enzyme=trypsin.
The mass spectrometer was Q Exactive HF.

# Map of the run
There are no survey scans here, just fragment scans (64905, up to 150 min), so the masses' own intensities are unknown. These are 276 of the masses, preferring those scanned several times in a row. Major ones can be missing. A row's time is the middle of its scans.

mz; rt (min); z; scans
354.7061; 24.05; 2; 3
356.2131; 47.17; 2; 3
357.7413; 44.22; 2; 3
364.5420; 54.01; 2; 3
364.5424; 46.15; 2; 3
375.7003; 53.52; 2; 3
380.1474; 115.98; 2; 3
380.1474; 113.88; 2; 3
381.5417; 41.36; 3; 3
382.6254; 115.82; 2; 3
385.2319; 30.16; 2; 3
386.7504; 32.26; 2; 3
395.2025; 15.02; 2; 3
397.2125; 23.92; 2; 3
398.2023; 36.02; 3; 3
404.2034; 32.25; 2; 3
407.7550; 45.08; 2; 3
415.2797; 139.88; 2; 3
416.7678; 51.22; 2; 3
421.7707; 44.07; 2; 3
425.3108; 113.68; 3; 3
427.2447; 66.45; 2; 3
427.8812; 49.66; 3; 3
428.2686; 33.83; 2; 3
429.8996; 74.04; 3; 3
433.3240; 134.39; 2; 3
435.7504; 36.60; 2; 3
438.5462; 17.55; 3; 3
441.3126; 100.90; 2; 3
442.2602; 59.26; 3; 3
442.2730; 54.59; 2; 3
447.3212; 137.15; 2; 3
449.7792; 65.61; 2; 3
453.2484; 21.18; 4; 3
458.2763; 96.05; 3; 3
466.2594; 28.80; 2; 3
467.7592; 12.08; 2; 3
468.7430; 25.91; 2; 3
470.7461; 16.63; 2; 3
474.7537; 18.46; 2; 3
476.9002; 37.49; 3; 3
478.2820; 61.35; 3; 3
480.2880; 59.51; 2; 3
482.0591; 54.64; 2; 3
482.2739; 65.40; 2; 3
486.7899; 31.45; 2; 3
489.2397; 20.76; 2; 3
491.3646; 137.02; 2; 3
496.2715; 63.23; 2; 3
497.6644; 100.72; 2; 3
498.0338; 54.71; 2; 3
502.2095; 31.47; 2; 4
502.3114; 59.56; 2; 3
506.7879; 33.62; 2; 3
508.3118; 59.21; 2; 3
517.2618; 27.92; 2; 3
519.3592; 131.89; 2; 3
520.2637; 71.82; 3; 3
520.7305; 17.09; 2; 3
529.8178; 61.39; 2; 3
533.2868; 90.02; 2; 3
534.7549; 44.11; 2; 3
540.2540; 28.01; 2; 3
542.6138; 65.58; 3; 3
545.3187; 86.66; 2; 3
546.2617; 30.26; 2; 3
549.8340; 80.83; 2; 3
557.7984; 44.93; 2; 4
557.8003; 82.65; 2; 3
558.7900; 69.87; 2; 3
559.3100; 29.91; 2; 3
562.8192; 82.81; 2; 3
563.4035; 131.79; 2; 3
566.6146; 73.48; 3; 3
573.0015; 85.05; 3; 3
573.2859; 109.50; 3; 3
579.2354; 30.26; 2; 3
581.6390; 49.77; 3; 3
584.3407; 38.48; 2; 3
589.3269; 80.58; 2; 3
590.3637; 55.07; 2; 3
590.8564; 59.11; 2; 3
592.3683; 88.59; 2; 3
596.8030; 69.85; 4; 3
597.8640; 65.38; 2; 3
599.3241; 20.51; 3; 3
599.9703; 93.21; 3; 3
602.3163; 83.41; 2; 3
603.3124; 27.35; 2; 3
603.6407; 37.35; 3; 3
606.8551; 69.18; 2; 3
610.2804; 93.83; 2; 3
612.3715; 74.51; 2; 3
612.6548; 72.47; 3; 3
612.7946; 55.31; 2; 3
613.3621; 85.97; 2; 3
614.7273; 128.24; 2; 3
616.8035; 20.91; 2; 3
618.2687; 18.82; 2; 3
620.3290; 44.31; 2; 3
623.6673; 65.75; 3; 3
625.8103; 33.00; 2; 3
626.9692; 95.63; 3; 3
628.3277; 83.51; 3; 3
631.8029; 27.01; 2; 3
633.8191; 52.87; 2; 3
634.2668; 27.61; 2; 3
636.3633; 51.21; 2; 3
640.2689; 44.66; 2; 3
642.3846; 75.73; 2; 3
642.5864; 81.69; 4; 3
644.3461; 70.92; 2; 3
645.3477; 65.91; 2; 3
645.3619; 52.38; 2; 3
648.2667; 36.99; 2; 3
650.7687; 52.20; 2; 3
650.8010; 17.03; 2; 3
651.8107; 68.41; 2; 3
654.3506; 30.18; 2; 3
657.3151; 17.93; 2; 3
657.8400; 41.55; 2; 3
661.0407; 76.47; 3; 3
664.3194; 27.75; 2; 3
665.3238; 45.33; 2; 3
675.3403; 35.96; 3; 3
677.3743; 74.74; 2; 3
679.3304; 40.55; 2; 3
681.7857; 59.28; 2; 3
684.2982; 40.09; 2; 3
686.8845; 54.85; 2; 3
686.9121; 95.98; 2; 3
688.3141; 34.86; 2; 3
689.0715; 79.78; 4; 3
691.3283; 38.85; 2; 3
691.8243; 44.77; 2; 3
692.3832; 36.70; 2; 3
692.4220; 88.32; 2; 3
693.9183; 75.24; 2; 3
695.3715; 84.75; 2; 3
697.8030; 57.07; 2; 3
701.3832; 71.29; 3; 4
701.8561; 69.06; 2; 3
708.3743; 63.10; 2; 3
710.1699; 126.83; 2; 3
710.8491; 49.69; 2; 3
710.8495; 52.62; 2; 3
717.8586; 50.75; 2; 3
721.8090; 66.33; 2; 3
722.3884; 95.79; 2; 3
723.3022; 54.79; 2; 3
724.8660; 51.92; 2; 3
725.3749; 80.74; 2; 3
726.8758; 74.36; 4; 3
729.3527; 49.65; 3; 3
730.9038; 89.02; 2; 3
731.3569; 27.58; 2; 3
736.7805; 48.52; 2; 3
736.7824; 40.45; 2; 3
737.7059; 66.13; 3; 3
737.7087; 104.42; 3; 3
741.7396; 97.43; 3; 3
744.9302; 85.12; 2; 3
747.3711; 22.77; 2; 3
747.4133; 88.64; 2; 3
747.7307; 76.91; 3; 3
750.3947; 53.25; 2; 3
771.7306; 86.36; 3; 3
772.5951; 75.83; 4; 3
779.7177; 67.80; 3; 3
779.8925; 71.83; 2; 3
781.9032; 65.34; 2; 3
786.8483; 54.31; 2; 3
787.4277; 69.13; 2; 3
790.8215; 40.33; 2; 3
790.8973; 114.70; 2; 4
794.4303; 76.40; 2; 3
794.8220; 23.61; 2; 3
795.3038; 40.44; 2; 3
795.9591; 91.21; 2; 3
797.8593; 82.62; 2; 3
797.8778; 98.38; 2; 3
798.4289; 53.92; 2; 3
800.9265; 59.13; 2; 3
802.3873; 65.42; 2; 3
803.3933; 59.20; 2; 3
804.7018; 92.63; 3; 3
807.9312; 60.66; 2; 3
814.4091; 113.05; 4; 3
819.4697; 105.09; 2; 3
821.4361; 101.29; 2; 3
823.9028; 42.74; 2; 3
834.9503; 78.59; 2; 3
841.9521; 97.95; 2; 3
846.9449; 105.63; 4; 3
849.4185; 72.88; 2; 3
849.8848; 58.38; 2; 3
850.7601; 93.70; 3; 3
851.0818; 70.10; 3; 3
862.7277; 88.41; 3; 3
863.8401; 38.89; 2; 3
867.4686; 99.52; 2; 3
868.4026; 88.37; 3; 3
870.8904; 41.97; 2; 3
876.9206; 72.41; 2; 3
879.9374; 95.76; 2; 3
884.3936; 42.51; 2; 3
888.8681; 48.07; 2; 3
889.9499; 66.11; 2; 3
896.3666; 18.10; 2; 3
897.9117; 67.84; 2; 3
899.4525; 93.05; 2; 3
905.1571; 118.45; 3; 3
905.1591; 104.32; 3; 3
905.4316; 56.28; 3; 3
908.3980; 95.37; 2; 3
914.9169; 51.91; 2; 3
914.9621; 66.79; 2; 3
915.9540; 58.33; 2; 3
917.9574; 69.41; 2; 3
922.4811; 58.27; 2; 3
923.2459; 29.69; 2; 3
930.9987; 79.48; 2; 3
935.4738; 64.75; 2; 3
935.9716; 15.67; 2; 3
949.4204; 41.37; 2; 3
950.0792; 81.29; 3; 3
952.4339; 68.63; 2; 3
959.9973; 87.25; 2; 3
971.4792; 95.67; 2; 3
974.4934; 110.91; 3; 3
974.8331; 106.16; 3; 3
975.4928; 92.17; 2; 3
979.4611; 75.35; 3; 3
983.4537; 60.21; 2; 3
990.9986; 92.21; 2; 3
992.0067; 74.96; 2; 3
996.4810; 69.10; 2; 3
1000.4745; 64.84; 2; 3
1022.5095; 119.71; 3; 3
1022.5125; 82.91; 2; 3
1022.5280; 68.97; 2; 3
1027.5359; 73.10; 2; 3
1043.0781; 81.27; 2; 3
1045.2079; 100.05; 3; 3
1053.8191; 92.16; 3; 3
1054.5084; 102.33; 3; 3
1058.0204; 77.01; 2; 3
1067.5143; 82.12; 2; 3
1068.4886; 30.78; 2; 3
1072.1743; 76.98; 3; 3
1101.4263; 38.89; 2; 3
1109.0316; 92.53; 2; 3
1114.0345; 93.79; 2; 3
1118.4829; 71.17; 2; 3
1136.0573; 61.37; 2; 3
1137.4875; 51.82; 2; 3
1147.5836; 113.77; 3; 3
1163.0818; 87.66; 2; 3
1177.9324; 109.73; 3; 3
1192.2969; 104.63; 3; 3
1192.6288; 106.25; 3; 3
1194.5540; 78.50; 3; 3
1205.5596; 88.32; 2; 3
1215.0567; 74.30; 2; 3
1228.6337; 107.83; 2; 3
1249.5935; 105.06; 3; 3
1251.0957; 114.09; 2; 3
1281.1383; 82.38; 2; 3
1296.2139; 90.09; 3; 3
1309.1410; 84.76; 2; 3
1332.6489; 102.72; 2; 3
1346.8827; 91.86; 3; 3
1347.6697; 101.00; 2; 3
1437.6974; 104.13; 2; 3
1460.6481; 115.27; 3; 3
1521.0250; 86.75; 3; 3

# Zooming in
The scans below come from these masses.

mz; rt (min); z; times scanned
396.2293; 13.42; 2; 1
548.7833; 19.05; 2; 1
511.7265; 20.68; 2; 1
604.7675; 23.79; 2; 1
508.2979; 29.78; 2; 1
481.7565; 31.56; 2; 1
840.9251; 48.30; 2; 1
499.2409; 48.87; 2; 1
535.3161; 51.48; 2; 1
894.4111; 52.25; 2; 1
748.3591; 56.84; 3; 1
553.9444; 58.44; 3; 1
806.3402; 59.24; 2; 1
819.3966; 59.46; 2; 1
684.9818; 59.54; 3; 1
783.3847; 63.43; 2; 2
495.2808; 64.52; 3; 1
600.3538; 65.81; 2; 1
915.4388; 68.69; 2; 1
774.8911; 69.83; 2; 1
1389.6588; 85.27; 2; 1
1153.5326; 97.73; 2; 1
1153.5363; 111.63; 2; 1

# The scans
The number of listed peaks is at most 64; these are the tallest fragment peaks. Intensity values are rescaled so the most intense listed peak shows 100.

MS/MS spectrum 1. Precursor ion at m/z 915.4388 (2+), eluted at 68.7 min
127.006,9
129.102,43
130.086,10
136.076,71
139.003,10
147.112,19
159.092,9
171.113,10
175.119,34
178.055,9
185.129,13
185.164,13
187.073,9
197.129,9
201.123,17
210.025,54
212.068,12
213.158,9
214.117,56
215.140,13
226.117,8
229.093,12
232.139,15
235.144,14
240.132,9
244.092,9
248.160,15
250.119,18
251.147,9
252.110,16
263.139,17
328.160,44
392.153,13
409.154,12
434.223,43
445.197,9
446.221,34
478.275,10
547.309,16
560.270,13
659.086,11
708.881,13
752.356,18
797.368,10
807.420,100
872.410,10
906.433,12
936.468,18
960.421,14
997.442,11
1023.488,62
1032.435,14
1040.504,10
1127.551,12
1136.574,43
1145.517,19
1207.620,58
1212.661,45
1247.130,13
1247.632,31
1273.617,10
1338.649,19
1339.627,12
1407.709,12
Peptide matches:
1) VNNYMALSEPYLGETK isolated at M+1	high
Interpreted peaks:
- y7, 807.42
- imm(Y), 136.08
- y9, 1023.49
- y11, 1207.62
- b2, 214.12
- b3, 328.16
- y1-H2O, 129.10
- y4, 434.22
- y10, 1136.57
- y1, 147.11
- y12, 1338.65
- y8, 936.47
- LS internal, 201.12
- y5, 547.31
- y2, 248.16
- NNY internal, 392.15
- PYLGE internal, 560.27
- AL internal, 185.13
- NN internal, 229.09
- p-NH3++, 906.43
- NYM internal, 409.15
- LG internal, 171.11
- y1-NH3, 130.09
- GE internal, 187.07

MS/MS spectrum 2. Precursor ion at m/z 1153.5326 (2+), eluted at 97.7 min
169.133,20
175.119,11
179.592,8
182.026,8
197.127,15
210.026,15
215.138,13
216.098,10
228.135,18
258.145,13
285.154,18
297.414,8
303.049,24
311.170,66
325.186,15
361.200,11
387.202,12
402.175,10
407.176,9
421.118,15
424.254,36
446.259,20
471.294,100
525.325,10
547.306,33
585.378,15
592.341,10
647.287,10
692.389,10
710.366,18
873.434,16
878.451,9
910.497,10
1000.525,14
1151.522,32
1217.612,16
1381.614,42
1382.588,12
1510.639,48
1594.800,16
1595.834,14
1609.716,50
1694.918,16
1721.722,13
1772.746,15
Peptide matches:
1) INGFTYVETEYDYYTGELK isolated at M+1	very high
Interpreted peaks:
- y13, 1609.72
- y12, 1510.64
- y11, 1381.61
- y5, 547.31
- y9, 1151.52
- y4, 446.26
- y6, 710.37
- b2, 228.14
- b3, 285.15
- y7, 873.43

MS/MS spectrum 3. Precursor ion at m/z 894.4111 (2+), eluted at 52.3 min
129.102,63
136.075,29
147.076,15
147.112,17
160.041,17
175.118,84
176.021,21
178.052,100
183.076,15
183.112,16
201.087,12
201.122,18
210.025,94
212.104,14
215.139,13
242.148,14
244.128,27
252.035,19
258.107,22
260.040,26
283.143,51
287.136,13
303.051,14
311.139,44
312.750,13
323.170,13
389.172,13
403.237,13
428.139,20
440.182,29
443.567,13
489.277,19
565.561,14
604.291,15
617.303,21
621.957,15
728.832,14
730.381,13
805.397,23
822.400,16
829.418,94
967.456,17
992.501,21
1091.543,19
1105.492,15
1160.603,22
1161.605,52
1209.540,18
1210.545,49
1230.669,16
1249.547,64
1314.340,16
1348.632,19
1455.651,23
Peptide matches:
1) YFEVGSC[Carbamidomethyl]TNLGDAQAR	moderate
Interpreted peaks:
- y1, 175.12
- y12, 1249.55
- a2, 283.14
- b2, 311.14
- imm(Y), 136.08
- b3, 440.18
- VGS internal, 244.13
- y6, 617.30
- y13, 1348.63
- y10, 1105.49
- y7, 730.38

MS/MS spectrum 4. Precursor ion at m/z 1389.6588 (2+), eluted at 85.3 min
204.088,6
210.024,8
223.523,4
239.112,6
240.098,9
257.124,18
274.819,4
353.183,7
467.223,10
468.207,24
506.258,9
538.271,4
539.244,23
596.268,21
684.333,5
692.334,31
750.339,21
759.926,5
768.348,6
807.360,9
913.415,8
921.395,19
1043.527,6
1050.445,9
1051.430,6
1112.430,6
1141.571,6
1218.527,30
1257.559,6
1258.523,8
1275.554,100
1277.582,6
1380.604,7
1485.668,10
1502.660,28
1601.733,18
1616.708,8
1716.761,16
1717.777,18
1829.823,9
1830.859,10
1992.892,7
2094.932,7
Peptide matches:
1) QQLDAGATYLDVNIGPAENDGEDLMK isolated at M+1	high
Interpreted peaks:
- y12, 1275.55
- y6, 692.33
- y11, 1218.53
- y14, 1502.66
- b4-NH3, 468.21
- b5-NH3, 539.24
- b6-NH3, 596.27
- y8, 921.40
- y16 isotope, 1717.78
- y15, 1601.73
- b2, 257.12
- y16, 1716.76
- b4-H2O, 467.22
- y14-NH3, 1485.67
- y17, 1829.82
- y7, 807.36
- b2-NH3, 240.10
- y4, 506.26
- y9, 1050.45
- y12-NH3, 1258.52
- y18, 1992.89
- b3-NH3, 353.18
- b10-H2O, 1043.53
- b8-NH3, 768.35
- y12-H2O, 1257.56
- b2-H2O, 239.11
- b7, 684.33
- b5-H2O, 538.27

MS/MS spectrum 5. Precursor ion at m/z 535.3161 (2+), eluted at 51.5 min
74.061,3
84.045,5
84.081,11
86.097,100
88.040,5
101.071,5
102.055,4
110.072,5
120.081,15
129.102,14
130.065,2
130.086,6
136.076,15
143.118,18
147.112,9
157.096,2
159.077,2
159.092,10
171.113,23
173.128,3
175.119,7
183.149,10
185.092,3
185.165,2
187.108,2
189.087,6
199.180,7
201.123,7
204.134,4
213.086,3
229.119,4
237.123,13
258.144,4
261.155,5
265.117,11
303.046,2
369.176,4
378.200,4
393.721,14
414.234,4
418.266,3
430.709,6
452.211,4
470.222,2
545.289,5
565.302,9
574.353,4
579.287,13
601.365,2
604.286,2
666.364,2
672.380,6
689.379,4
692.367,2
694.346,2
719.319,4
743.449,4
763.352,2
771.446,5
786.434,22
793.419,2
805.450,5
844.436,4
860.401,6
Peptide matches:
1) AVIPDGVTIGK	very high
Interpreted peaks:
- imm(L/I), 86.10
- b2, 171.11
- y8, 786.43
- a2, 143.12
- y1-H2O, 129.10
- y8++, 393.72
- imm(K-NH3), 84.08
- y1, 147.11
- VT internal, 201.12
- y1-NH3, 130.09
- imm(D), 88.04
- y7, 689.38
- y2, 204.13
- GVT internal, 258.14
- PDGV internal, 369.18
- y6, 574.35
- y4, 418.27
- PD internal, 213.09
- imm(T), 74.06
- PD-CO internal, 185.09
- VT-CO internal, 173.13
- y2-NH3, 187.11
- PDGVT internal, 470.22
- GV internal, 157.10

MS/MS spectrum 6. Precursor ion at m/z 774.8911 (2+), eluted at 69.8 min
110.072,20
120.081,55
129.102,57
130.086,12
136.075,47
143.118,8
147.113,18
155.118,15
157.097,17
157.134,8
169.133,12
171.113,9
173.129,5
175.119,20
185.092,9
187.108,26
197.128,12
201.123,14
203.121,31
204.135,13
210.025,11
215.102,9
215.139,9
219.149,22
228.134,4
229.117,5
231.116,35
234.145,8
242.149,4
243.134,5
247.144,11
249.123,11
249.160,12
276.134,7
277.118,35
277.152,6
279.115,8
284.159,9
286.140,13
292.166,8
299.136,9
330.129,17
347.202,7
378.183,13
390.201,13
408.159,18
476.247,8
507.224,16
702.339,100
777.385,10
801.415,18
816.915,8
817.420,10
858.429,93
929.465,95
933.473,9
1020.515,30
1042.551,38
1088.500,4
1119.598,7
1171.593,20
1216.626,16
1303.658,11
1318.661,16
Peptide matches:
1) VMFEIAGVPEETAR	very high
Interpreted peaks:
- y6, 702.34
- y9, 929.47
- y8, 858.43
- GV-CO internal, 129.10
- imm(F), 120.08
- y10, 1042.55
- b2, 231.12
- FE internal, 277.12
- a2, 203.12
- y1, 175.12
- y11, 1171.59
- MFE internal, 408.16
- y7, 801.42
- GV internal, 157.10
- y12, 1318.66
- b4, 507.22
- FEI internal, 390.20
- b3, 378.18
- VP internal, 197.13
- VP-CO internal, 169.13
- FE-CO internal, 249.12
- EI-CO internal, 215.14
- y4, 476.25
- MF internal, 279.12
- y3, 347.20
- EI internal, 243.13
- IAG internal, 242.15
- AGV internal, 228.13

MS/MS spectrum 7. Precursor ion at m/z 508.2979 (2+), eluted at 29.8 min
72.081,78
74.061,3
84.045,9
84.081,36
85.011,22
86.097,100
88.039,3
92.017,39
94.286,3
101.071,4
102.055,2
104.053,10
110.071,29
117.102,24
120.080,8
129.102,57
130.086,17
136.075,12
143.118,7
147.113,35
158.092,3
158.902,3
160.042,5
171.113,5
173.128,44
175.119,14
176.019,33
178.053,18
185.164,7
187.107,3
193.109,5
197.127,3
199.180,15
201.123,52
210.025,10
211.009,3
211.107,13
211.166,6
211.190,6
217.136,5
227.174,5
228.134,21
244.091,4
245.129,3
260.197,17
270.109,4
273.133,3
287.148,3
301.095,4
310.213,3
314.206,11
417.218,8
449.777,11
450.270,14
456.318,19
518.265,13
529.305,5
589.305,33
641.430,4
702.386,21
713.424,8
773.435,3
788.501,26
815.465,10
Peptide matches:
1) TVIIATGGAGR	very high
Interpreted peaks:
- imm(L/I), 86.10
- imm(V), 72.08
- b2, 201.12
- a2, 173.13
- y7, 589.31
- y8, 702.39
- y1, 175.12
- y6, 518.27
- b3, 314.21
- y9, 815.47
- b8, 713.42
- y5, 417.22
- a1, 74.06
- y1-NH3, 158.09

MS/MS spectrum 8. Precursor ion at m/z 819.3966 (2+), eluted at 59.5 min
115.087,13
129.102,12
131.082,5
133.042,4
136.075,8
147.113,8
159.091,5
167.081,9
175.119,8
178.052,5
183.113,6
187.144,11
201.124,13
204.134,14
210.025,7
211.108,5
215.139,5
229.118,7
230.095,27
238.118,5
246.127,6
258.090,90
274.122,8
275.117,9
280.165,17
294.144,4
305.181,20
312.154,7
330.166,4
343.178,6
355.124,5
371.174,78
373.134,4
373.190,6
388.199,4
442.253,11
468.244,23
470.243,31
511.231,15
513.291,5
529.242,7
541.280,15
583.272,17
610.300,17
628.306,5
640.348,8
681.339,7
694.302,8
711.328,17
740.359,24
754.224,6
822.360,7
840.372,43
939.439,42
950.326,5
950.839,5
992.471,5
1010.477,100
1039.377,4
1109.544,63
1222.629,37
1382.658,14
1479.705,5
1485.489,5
Peptide matches:
1) GTPC[Carbamidomethyl]LVAVEQDYTGK	very high
Interpreted peaks:
- y9, 1010.48
- PC[Carbamidomethyl] internal, 258.09
- PC[Carbamidomethyl]L internal, 371.17
- y10, 1109.54
- y7, 840.37
- y8, 939.44
- y11, 1222.63
- PC[Carbamidomethyl]LV internal, 470.24
- PC[Carbamidomethyl]-CO internal, 230.10
- y13++, 740.36
- y4, 468.24
- y3, 305.18
- y5, 583.27
- y6, 711.33
- b6-H2O, 610.30
- b5-H2O, 511.23
- PC[Carbamidomethyl]LVA internal, 541.28
- y2, 204.13
- y12, 1382.66
- VE-CO internal, 201.12
- y1-H2O, 129.10
- PC[Carbamidomethyl]LVAV internal, 640.35
- y1, 147.11
- C[Carbamidomethyl]L internal, 274.12
- imm(Y), 136.08
- y6-NH3, 694.30
- VE internal, 229.12
- b7-H2O, 681.34
- b5, 529.24
- y7-H2O, 822.36
- C[Carbamidomethyl]L-CO internal, 246.13
- C[Carbamidomethyl]LV internal, 373.19
- EQD-H2O internal, 355.12
- b3-H2O, 238.12
- a2, 131.08
- y13, 1479.71
- VE-H2O internal, 211.11
- b6, 628.31
- y9-H2O, 992.47
- imm(C(cam)), 133.04
- EQD internal, 373.13

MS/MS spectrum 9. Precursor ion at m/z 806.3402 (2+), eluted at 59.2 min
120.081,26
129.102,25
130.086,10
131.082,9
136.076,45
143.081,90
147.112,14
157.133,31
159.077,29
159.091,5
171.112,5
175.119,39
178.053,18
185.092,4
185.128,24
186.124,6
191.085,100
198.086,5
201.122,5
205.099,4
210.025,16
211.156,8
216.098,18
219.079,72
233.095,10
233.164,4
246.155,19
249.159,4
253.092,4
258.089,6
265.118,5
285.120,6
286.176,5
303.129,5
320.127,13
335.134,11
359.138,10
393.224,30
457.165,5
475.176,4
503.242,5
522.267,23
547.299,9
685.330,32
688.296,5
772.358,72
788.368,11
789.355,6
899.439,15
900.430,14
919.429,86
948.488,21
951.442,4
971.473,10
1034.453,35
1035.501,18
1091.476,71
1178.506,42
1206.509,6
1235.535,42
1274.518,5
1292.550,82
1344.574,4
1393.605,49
Peptide matches:
1) SMTGGSGDFSYEFAR	very high
Interpreted peaks:
- a2, 191.09
- y7, 919.43
- y12, 1292.55
- b2, 219.08
- y6, 772.36
- y9, 1091.48
- y13, 1393.61
- imm(Y), 136.08
- y11, 1235.54
- y10, 1178.51
- y1, 175.12
- y8, 1034.45
- y5, 685.33
- y3, 393.22
- TG internal, 159.08
- imm(F), 120.08
- y4, 522.27
- y2, 246.16
- TGG internal, 216.10
- b3, 320.13
- MT internal, 233.10
- b4-H2O, 359.14
- TG-CO internal, 131.08
- y13-H2O++, 688.30
- TGG-H2O internal, 198.09
- TGGS internal, 303.13
- MT-CO internal, 205.10

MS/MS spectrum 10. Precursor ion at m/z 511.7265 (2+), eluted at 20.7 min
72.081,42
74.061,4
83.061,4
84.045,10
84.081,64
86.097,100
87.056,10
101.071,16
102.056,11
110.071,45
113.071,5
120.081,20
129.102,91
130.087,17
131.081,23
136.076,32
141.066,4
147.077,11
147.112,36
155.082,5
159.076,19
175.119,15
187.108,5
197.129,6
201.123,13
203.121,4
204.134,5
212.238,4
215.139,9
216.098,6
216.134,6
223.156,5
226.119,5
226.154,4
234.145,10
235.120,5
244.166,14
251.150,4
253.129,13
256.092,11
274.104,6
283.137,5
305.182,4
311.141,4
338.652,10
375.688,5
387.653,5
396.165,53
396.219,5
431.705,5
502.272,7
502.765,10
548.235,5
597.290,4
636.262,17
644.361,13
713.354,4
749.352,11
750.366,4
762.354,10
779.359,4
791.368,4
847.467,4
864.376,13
Peptide matches:
1) ASDINDEMK	high
Interpreted peaks:
- imm(L/I), 86.10
- y1-H2O, 129.10
- imm(K-NH3), 84.08
- y1, 147.11
- a2, 131.08
- b2, 159.08
- y5, 636.26
- y1-NH3, 130.09
- y7, 864.38
- b3-H2O, 256.09
- imm(E), 102.06
- y6, 749.35
- imm(E-H2O), 84.05
- imm(N), 87.06
- b3, 274.10
- b2-H2O, 141.07

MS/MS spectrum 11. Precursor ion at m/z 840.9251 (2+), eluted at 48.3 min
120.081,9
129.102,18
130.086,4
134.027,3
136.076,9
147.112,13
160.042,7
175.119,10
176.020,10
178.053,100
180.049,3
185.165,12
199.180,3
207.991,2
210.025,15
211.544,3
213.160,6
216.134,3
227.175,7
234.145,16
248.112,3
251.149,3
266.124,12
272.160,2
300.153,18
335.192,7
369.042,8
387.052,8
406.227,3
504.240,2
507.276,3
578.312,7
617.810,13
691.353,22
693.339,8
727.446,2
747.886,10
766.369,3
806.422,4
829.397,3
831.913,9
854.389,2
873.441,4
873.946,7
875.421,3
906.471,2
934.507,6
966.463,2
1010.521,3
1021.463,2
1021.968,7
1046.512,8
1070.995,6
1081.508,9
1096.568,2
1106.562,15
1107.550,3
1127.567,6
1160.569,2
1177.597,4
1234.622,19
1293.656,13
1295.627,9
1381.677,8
Peptide matches:
1) ADIFGAGDKIDATATSK	very high
Interpreted peaks:
- y14++, 691.35
- y13, 1234.62
- y1-H2O, 129.10
- b3, 300.15
- y2, 234.15
- y11, 1106.56
- y13++, 617.81
- y1, 147.11
- y15++, 747.89
- imm(F), 120.08
- p-H2O++, 831.91
- y7, 693.34
- y14, 1381.68
- y3, 335.19
- y6, 578.31
- y9, 934.51
- y12, 1177.60
- y1-NH3, 130.09
- y8, 806.42
- y4, 406.23
- y5, 507.28
- b9, 875.42
- y2-H2O, 216.13
- b5, 504.24
- y12-NH3, 1160.57
- a3, 272.16

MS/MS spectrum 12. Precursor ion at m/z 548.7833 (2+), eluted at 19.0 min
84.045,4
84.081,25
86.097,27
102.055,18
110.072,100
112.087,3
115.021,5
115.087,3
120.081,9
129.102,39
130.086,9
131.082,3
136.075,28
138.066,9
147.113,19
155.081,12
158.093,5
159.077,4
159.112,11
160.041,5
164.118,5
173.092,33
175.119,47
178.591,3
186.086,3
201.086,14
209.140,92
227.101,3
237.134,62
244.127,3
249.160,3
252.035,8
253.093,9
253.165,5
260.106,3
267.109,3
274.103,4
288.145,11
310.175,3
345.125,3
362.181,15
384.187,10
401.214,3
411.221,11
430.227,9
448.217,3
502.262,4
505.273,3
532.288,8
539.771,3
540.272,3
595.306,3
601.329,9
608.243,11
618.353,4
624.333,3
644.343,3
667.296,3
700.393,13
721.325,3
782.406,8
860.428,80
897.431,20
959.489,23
Peptide matches:
1) HVC[Carbamidomethyl]VVTPER	very high
Interpreted peaks:
- imm(H), 110.07
- a2, 209.14
- y7, 860.43
- b2, 237.13
- y1, 175.12
- y8, 959.49
- imm(E), 102.06
- y6, 700.39
- y3-NH3, 384.19
- y5, 601.33
- y1-NH3, 158.09
- imm(E-H2O), 84.05
- y4, 502.26
- p-NH3++, 540.27
- VC[Carbamidomethyl] internal, 260.11
- b5, 595.31
- p-H2O++, 539.77
- y3, 401.21
- PE internal, 227.10
- imm(R-NH3), 112.09

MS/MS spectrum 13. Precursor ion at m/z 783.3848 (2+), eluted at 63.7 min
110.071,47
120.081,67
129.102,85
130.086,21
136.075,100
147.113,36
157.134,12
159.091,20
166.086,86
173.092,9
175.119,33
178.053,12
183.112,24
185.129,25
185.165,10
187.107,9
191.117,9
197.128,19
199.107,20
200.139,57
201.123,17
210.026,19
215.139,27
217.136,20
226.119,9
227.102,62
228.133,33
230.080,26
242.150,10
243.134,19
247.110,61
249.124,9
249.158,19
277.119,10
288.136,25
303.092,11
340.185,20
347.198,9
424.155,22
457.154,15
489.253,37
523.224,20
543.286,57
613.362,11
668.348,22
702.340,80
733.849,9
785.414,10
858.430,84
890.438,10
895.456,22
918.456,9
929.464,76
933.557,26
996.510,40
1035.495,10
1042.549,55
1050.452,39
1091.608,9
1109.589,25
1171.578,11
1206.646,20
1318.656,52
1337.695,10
Peptide matches:
1) VM[Oxidation]FEIAGVPEETAR isolated at M+1	very high
Interpreted peaks:
- y8, 858.43
- y6, 702.34
- y9, 929.46
- imm(F), 120.08
- b2, 247.11
- y10, 1042.55
- y12, 1318.66
- y1, 175.12
- AGV internal, 228.13
- b2-CH4SO, 183.11
- M[Oxidation]FE internal, 424.16
- b4, 523.22
- y11, 1171.58
- IAG internal, 242.15
- y3, 347.20

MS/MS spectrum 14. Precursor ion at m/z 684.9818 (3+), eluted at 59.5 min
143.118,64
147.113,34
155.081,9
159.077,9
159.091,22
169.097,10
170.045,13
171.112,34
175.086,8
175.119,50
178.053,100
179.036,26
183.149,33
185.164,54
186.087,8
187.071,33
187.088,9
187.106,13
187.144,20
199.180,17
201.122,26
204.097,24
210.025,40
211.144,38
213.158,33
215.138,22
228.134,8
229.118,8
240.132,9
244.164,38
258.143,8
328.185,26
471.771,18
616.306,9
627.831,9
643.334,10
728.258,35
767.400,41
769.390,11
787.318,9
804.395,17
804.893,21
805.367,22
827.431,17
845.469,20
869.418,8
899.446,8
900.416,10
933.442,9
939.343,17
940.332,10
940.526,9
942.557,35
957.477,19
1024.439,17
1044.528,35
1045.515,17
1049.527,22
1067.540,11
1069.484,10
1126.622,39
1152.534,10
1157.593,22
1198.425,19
Peptide matches:
1) ADEEGERIPLTIC[Carbamidomethyl]DYDR isolated at M+1	moderate
Interpreted peaks:
- y1, 175.12
- y5, 728.26
- b2, 187.07
- y13++ isotope, 804.89
- y13++, 804.40
- b8, 900.42
- y9, 1152.53
- b7, 787.32
- y15++, 933.44
- a2, 159.08

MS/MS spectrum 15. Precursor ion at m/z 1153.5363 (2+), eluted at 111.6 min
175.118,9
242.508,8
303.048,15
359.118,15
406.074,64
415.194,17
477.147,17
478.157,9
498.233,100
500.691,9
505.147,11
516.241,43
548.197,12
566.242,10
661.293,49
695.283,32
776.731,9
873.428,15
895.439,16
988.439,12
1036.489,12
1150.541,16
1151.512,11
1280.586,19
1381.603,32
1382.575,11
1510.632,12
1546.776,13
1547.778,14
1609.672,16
Peptide matches:
1) IN[Deamidated]GFTYVETEYDYYTGELK	low
2) INGFTYVETEYDYYTGELK isolated at M+1	very low
Interpreted peaks, taking the likeliest candidate:
- b5-H2O, 516.24
- y11, 1381.60
- b4-H2O, 415.19
- y7, 873.43
- y8, 988.44
- y12, 1510.63
- y9, 1151.51

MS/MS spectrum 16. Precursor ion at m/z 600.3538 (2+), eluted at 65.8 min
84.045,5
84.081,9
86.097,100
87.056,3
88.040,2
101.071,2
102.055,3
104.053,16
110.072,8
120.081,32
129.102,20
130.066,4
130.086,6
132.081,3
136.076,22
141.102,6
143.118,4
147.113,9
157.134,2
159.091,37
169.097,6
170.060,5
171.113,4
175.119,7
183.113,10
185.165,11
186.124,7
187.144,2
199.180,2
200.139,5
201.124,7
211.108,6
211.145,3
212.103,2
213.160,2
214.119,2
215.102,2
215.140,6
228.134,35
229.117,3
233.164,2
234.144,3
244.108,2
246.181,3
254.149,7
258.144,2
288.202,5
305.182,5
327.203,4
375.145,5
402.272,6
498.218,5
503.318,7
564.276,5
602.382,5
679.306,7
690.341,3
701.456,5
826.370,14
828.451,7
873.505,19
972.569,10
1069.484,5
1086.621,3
Peptide matches:
1) INVGDVVTGVVK	very high
Interpreted peaks:
- imm(L/I), 86.10
- b2, 228.13
- y1-H2O, 129.10
- y9, 873.51
- y10, 972.57
- imm(K-NH3), 84.08
- y1, 147.11
- y5, 503.32
- b2-NH3, 211.11
- y4, 402.27
- y1-NH3, 130.09
- y6, 602.38
- a2, 200.14
- y7, 701.46
- b3, 327.20
- y11, 1086.62
- y2, 246.18
- imm(N), 87.06
- VTG internal, 258.14
- imm(D), 88.04
Another precursor seems to contribute: MGWFDC[Carbamidomethyl]VASK [z=2] - y2 234.14, y3 305.18, b3 375.15, y6 679.31, y9 1069.48

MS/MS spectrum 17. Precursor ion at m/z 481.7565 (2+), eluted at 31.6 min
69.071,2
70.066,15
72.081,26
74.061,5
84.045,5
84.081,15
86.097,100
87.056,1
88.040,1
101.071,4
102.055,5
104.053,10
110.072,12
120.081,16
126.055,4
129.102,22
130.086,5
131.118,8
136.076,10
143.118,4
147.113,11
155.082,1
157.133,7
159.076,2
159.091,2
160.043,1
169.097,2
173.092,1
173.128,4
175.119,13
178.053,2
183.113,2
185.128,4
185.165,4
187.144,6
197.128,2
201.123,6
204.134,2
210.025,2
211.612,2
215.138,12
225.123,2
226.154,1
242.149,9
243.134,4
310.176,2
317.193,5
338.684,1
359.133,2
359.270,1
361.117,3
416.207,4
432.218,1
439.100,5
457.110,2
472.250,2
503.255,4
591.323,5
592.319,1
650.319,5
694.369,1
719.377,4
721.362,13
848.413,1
Peptide matches:
1) IQAFADAAR	high
Interpreted peaks:
- imm(L/I), 86.10
- imm(F), 120.08
- y7, 721.36
- y1, 175.12
- b2, 242.15
- y3, 317.19
- y6, 650.32
- imm(Q-NH3), 84.05
- y5, 503.26
- imm(Q), 101.07
- y8-H2O++, 416.21
- b2-NH3, 225.12
- imm(D), 88.04
- y4, 432.22

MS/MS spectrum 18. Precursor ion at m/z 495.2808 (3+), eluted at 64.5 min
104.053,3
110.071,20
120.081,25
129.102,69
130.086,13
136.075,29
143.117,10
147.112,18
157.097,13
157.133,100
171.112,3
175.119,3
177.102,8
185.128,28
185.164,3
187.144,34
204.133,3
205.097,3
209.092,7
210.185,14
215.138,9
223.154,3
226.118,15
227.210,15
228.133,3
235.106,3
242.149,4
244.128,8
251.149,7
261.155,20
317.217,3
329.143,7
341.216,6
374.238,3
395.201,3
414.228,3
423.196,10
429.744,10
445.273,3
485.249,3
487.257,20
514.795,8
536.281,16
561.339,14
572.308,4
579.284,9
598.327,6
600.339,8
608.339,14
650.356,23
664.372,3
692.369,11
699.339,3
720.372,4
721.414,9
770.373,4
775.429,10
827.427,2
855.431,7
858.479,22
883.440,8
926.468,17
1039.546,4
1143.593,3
Peptide matches:
1) ALGVN[Deamidated]GIHLYALNK	very high
Interpreted peaks:
- a2, 157.13
- y1-H2O, 129.10
- imm(Y), 136.08
- b2, 185.13
- y12++, 650.36
- y7, 858.48
- imm(H), 110.07
- y2, 261.16
- y1, 147.11
- y5, 608.34
- GV internal, 157.10
- y1-NH3, 130.09
- N[Deamidated]GIH internal, 423.20
- y7++, 429.74
- LG-CO internal, 143.12
- y6, 721.41
- y2-NH3, 244.13
- y9++, 514.80
- IH internal, 251.15
- GVN[Deamidated]G internal, 329.14
- b4, 341.22
- b3, 242.15
- y10++, 572.31
- b10, 1039.55
- y4, 445.27
- LG internal, 171.11
- y3, 374.24
- IH-CO internal, 223.15
- HLYA internal, 485.25
- YA internal, 235.11
- LN internal, 228.13

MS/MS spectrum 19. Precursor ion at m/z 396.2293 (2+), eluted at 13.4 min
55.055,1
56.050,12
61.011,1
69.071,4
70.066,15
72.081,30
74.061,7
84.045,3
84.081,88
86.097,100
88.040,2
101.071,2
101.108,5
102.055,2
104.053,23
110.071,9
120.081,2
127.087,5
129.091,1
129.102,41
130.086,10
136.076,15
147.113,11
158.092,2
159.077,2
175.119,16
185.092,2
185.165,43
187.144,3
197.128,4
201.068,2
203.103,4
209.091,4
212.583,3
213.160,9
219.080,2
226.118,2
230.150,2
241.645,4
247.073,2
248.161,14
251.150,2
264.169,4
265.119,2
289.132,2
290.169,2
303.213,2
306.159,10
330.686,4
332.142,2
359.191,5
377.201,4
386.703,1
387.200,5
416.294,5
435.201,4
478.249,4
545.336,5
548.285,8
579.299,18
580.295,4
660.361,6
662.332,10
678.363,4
Peptide matches:
1) IVTTETK	very high
Interpreted peaks:
- imm(L/I), 86.10
- imm(K-NH3), 84.08
- a2, 185.17
- y1-H2O, 129.10
- imm(V), 72.08
- y5, 579.30
- y2, 248.16
- y1, 147.11
- y1-NH3, 130.09
- b2, 213.16
- imm(T), 74.06
- y6-H2O, 660.36
- imm(K), 101.11
- y3-H2O, 359.19
- y4, 478.25
- y6, 678.36
- TT internal, 203.10
- y6-H2O++, 330.69
- y3, 377.20
- imm(E-H2O), 84.05
- imm(E), 102.06
- TT-H2O internal, 185.09
- TTE internal, 332.14
- y2-H2O, 230.15

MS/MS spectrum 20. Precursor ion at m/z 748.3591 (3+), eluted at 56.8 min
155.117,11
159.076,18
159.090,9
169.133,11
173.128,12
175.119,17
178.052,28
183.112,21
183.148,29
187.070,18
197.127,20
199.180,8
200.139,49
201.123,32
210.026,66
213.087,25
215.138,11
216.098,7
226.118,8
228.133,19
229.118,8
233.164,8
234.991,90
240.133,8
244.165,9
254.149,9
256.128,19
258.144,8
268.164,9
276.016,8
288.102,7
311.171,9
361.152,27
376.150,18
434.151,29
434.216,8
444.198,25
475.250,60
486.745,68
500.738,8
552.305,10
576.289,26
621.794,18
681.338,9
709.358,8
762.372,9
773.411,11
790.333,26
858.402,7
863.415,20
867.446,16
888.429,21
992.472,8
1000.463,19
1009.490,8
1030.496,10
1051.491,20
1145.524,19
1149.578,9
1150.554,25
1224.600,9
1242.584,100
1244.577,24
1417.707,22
Peptide matches:
1) DKKEEC[Carbamidomethyl]PIPDYSVEYLEK isolated at M+1	high
Interpreted peaks:
- y10, 1242.58
- b6, 790.33
- b7++, 444.20
- b8, 1000.46
- y9, 1145.52
- PDY internal, 376.15
- y10++, 621.79
- y7, 867.45
- y4, 552.31
- y8, 1030.50
- y5, 681.34
- b2-H2O, 226.12
- y7++, 434.22
- y2-H2O, 258.14
- b8++, 500.74

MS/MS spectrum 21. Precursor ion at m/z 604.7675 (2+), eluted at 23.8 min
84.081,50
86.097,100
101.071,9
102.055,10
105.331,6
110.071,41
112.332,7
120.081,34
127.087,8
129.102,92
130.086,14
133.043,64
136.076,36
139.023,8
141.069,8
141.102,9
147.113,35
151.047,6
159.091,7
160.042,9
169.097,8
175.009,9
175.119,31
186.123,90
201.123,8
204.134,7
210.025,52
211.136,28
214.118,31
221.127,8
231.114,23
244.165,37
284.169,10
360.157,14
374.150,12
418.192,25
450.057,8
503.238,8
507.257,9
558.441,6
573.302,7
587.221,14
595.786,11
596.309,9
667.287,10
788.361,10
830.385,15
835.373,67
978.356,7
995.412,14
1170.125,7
Peptide matches:
1) NVC[Carbamidomethyl]PAC[Carbamidomethyl]SC[Carbamidomethyl]IK	very high
Interpreted peaks:
- imm(L/I), 86.10
- y1-H2O, 129.10
- a2, 186.12
- y7, 835.37
- imm(C(cam)), 133.04
- imm(K-NH3), 84.08
- y1, 147.11
- b2, 214.12
- y7++, 418.19
- y8, 995.41
- y1-NH3, 130.09
- b3, 374.15
- y5, 667.29
- y4, 507.26

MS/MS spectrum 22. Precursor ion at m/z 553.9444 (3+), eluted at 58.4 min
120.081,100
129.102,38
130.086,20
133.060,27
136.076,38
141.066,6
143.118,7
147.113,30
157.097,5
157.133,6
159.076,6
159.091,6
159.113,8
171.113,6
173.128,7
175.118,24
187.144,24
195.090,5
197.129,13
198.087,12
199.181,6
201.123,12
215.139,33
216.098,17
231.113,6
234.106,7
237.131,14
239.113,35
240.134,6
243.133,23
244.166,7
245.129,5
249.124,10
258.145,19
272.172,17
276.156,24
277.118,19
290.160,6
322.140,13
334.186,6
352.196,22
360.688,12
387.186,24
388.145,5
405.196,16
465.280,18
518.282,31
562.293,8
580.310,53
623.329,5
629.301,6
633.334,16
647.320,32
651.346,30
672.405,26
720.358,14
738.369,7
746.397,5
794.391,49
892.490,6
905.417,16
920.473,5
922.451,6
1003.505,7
Peptide matches:
1) HTIIDASQFELEEK	very high
Interpreted peaks:
- imm(F), 120.08
- b5, 580.31
- y6, 794.39
- y1-H2O, 129.10
- b2, 239.11
- TI internal, 215.14
- y5, 647.32
- y4, 518.28
- y1, 147.11
- b6, 651.35
- y2, 276.16
- y3-H2O, 387.19
- TI-CO internal, 187.14
- EL internal, 243.13
- b3, 352.20
- y1-NH3, 130.09
- y2-H2O, 258.15
- FE internal, 277.12
- b4, 465.28
- SQ internal, 216.10
- b6-H2O, 633.33
- y3, 405.20
- y7-NH3, 905.42
- b7-H2O, 720.36
- TI-H2O internal, 197.13
- b7-H2O++, 360.69
- SQ-H2O internal, 198.09
- FE-CO internal, 249.12
- b5-H2O, 562.29
- b7, 738.37
- AS-H2O internal, 141.07
- b3-H2O, 334.19
- AS internal, 159.08
- y7, 922.45

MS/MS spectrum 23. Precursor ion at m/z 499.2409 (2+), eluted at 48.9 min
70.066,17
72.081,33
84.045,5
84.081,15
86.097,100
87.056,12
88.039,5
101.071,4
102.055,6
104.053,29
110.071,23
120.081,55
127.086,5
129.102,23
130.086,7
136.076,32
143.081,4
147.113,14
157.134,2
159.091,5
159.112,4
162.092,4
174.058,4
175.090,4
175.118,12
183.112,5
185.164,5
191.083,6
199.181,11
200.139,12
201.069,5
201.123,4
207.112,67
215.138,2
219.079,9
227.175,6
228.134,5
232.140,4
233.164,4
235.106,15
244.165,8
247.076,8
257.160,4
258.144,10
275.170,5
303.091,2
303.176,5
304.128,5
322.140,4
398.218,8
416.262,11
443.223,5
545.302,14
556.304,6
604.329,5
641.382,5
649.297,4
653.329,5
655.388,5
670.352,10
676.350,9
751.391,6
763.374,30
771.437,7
Peptide matches:
1) SFSMELAGR	very high
Interpreted peaks:
- imm(L/I), 86.10
- a2, 207.11
- imm(F), 120.08
- y7, 763.37
- imm(M), 104.05
- b2, 235.11
- y5, 545.30
- y1, 175.12
- y4, 416.26
- SM internal, 219.08
- y6, 676.35
- imm(E), 102.06
- SM-CO internal, 191.08
- SM-H2O internal, 201.07
- y3, 303.18
- imm(E-H2O), 84.05
- b3-H2O, 304.13
- b3, 322.14
- y2, 232.14
Another precursor seems to contribute: KGAEGLNIAFLHPK [z=3] - y1 147.11, y2 244.17, b3 257.16, b5 443.22, b6 556.30, b7 670.35

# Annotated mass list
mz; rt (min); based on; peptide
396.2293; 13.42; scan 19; IVTTETK
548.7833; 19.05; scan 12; HVC[Carbamidomethyl]VVTPER
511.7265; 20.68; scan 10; ASDINDEMK
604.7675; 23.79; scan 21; NVC[Carbamidomethyl]PAC[Carbamidomethyl]SC[Carbamidomethyl]IK
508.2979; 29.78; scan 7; TVIIATGGAGR
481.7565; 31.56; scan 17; IQAFADAAR
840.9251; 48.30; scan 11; ADIFGAGDKIDATATSK
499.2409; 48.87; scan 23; SFSMELAGR
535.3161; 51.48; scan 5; AVIPDGVTIGK
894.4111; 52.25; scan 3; YFEVGSC[Carbamidomethyl]TNLGDAQAR (uncertain)
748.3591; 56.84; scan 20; DKKEEC[Carbamidomethyl]PIPDYSVEYLEK isolated at M+1
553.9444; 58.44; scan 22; HTIIDASQFELEEK
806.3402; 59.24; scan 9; SMTGGSGDFSYEFAR
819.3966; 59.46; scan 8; GTPC[Carbamidomethyl]LVAVEQDYTGK
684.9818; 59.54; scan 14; ADEEGERIPLTIC[Carbamidomethyl]DYDR isolated at M+1 (uncertain)
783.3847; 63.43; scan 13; VM[Oxidation]FEIAGVPEETAR isolated at M+1
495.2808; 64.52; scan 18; ALGVN[Deamidated]GIHLYALNK
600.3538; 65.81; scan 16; INVGDVVTGVVK
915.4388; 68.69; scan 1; VNNYMALSEPYLGETK isolated at M+1
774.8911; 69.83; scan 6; VMFEIAGVPEETAR
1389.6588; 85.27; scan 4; QQLDAGATYLDVNIGPAENDGEDLMK isolated at M+1
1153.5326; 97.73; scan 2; INGFTYVETEYDYYTGELK isolated at M+1
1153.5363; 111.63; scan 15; IN[Deamidated]GFTYVETEYDYYTGELK (uncertain)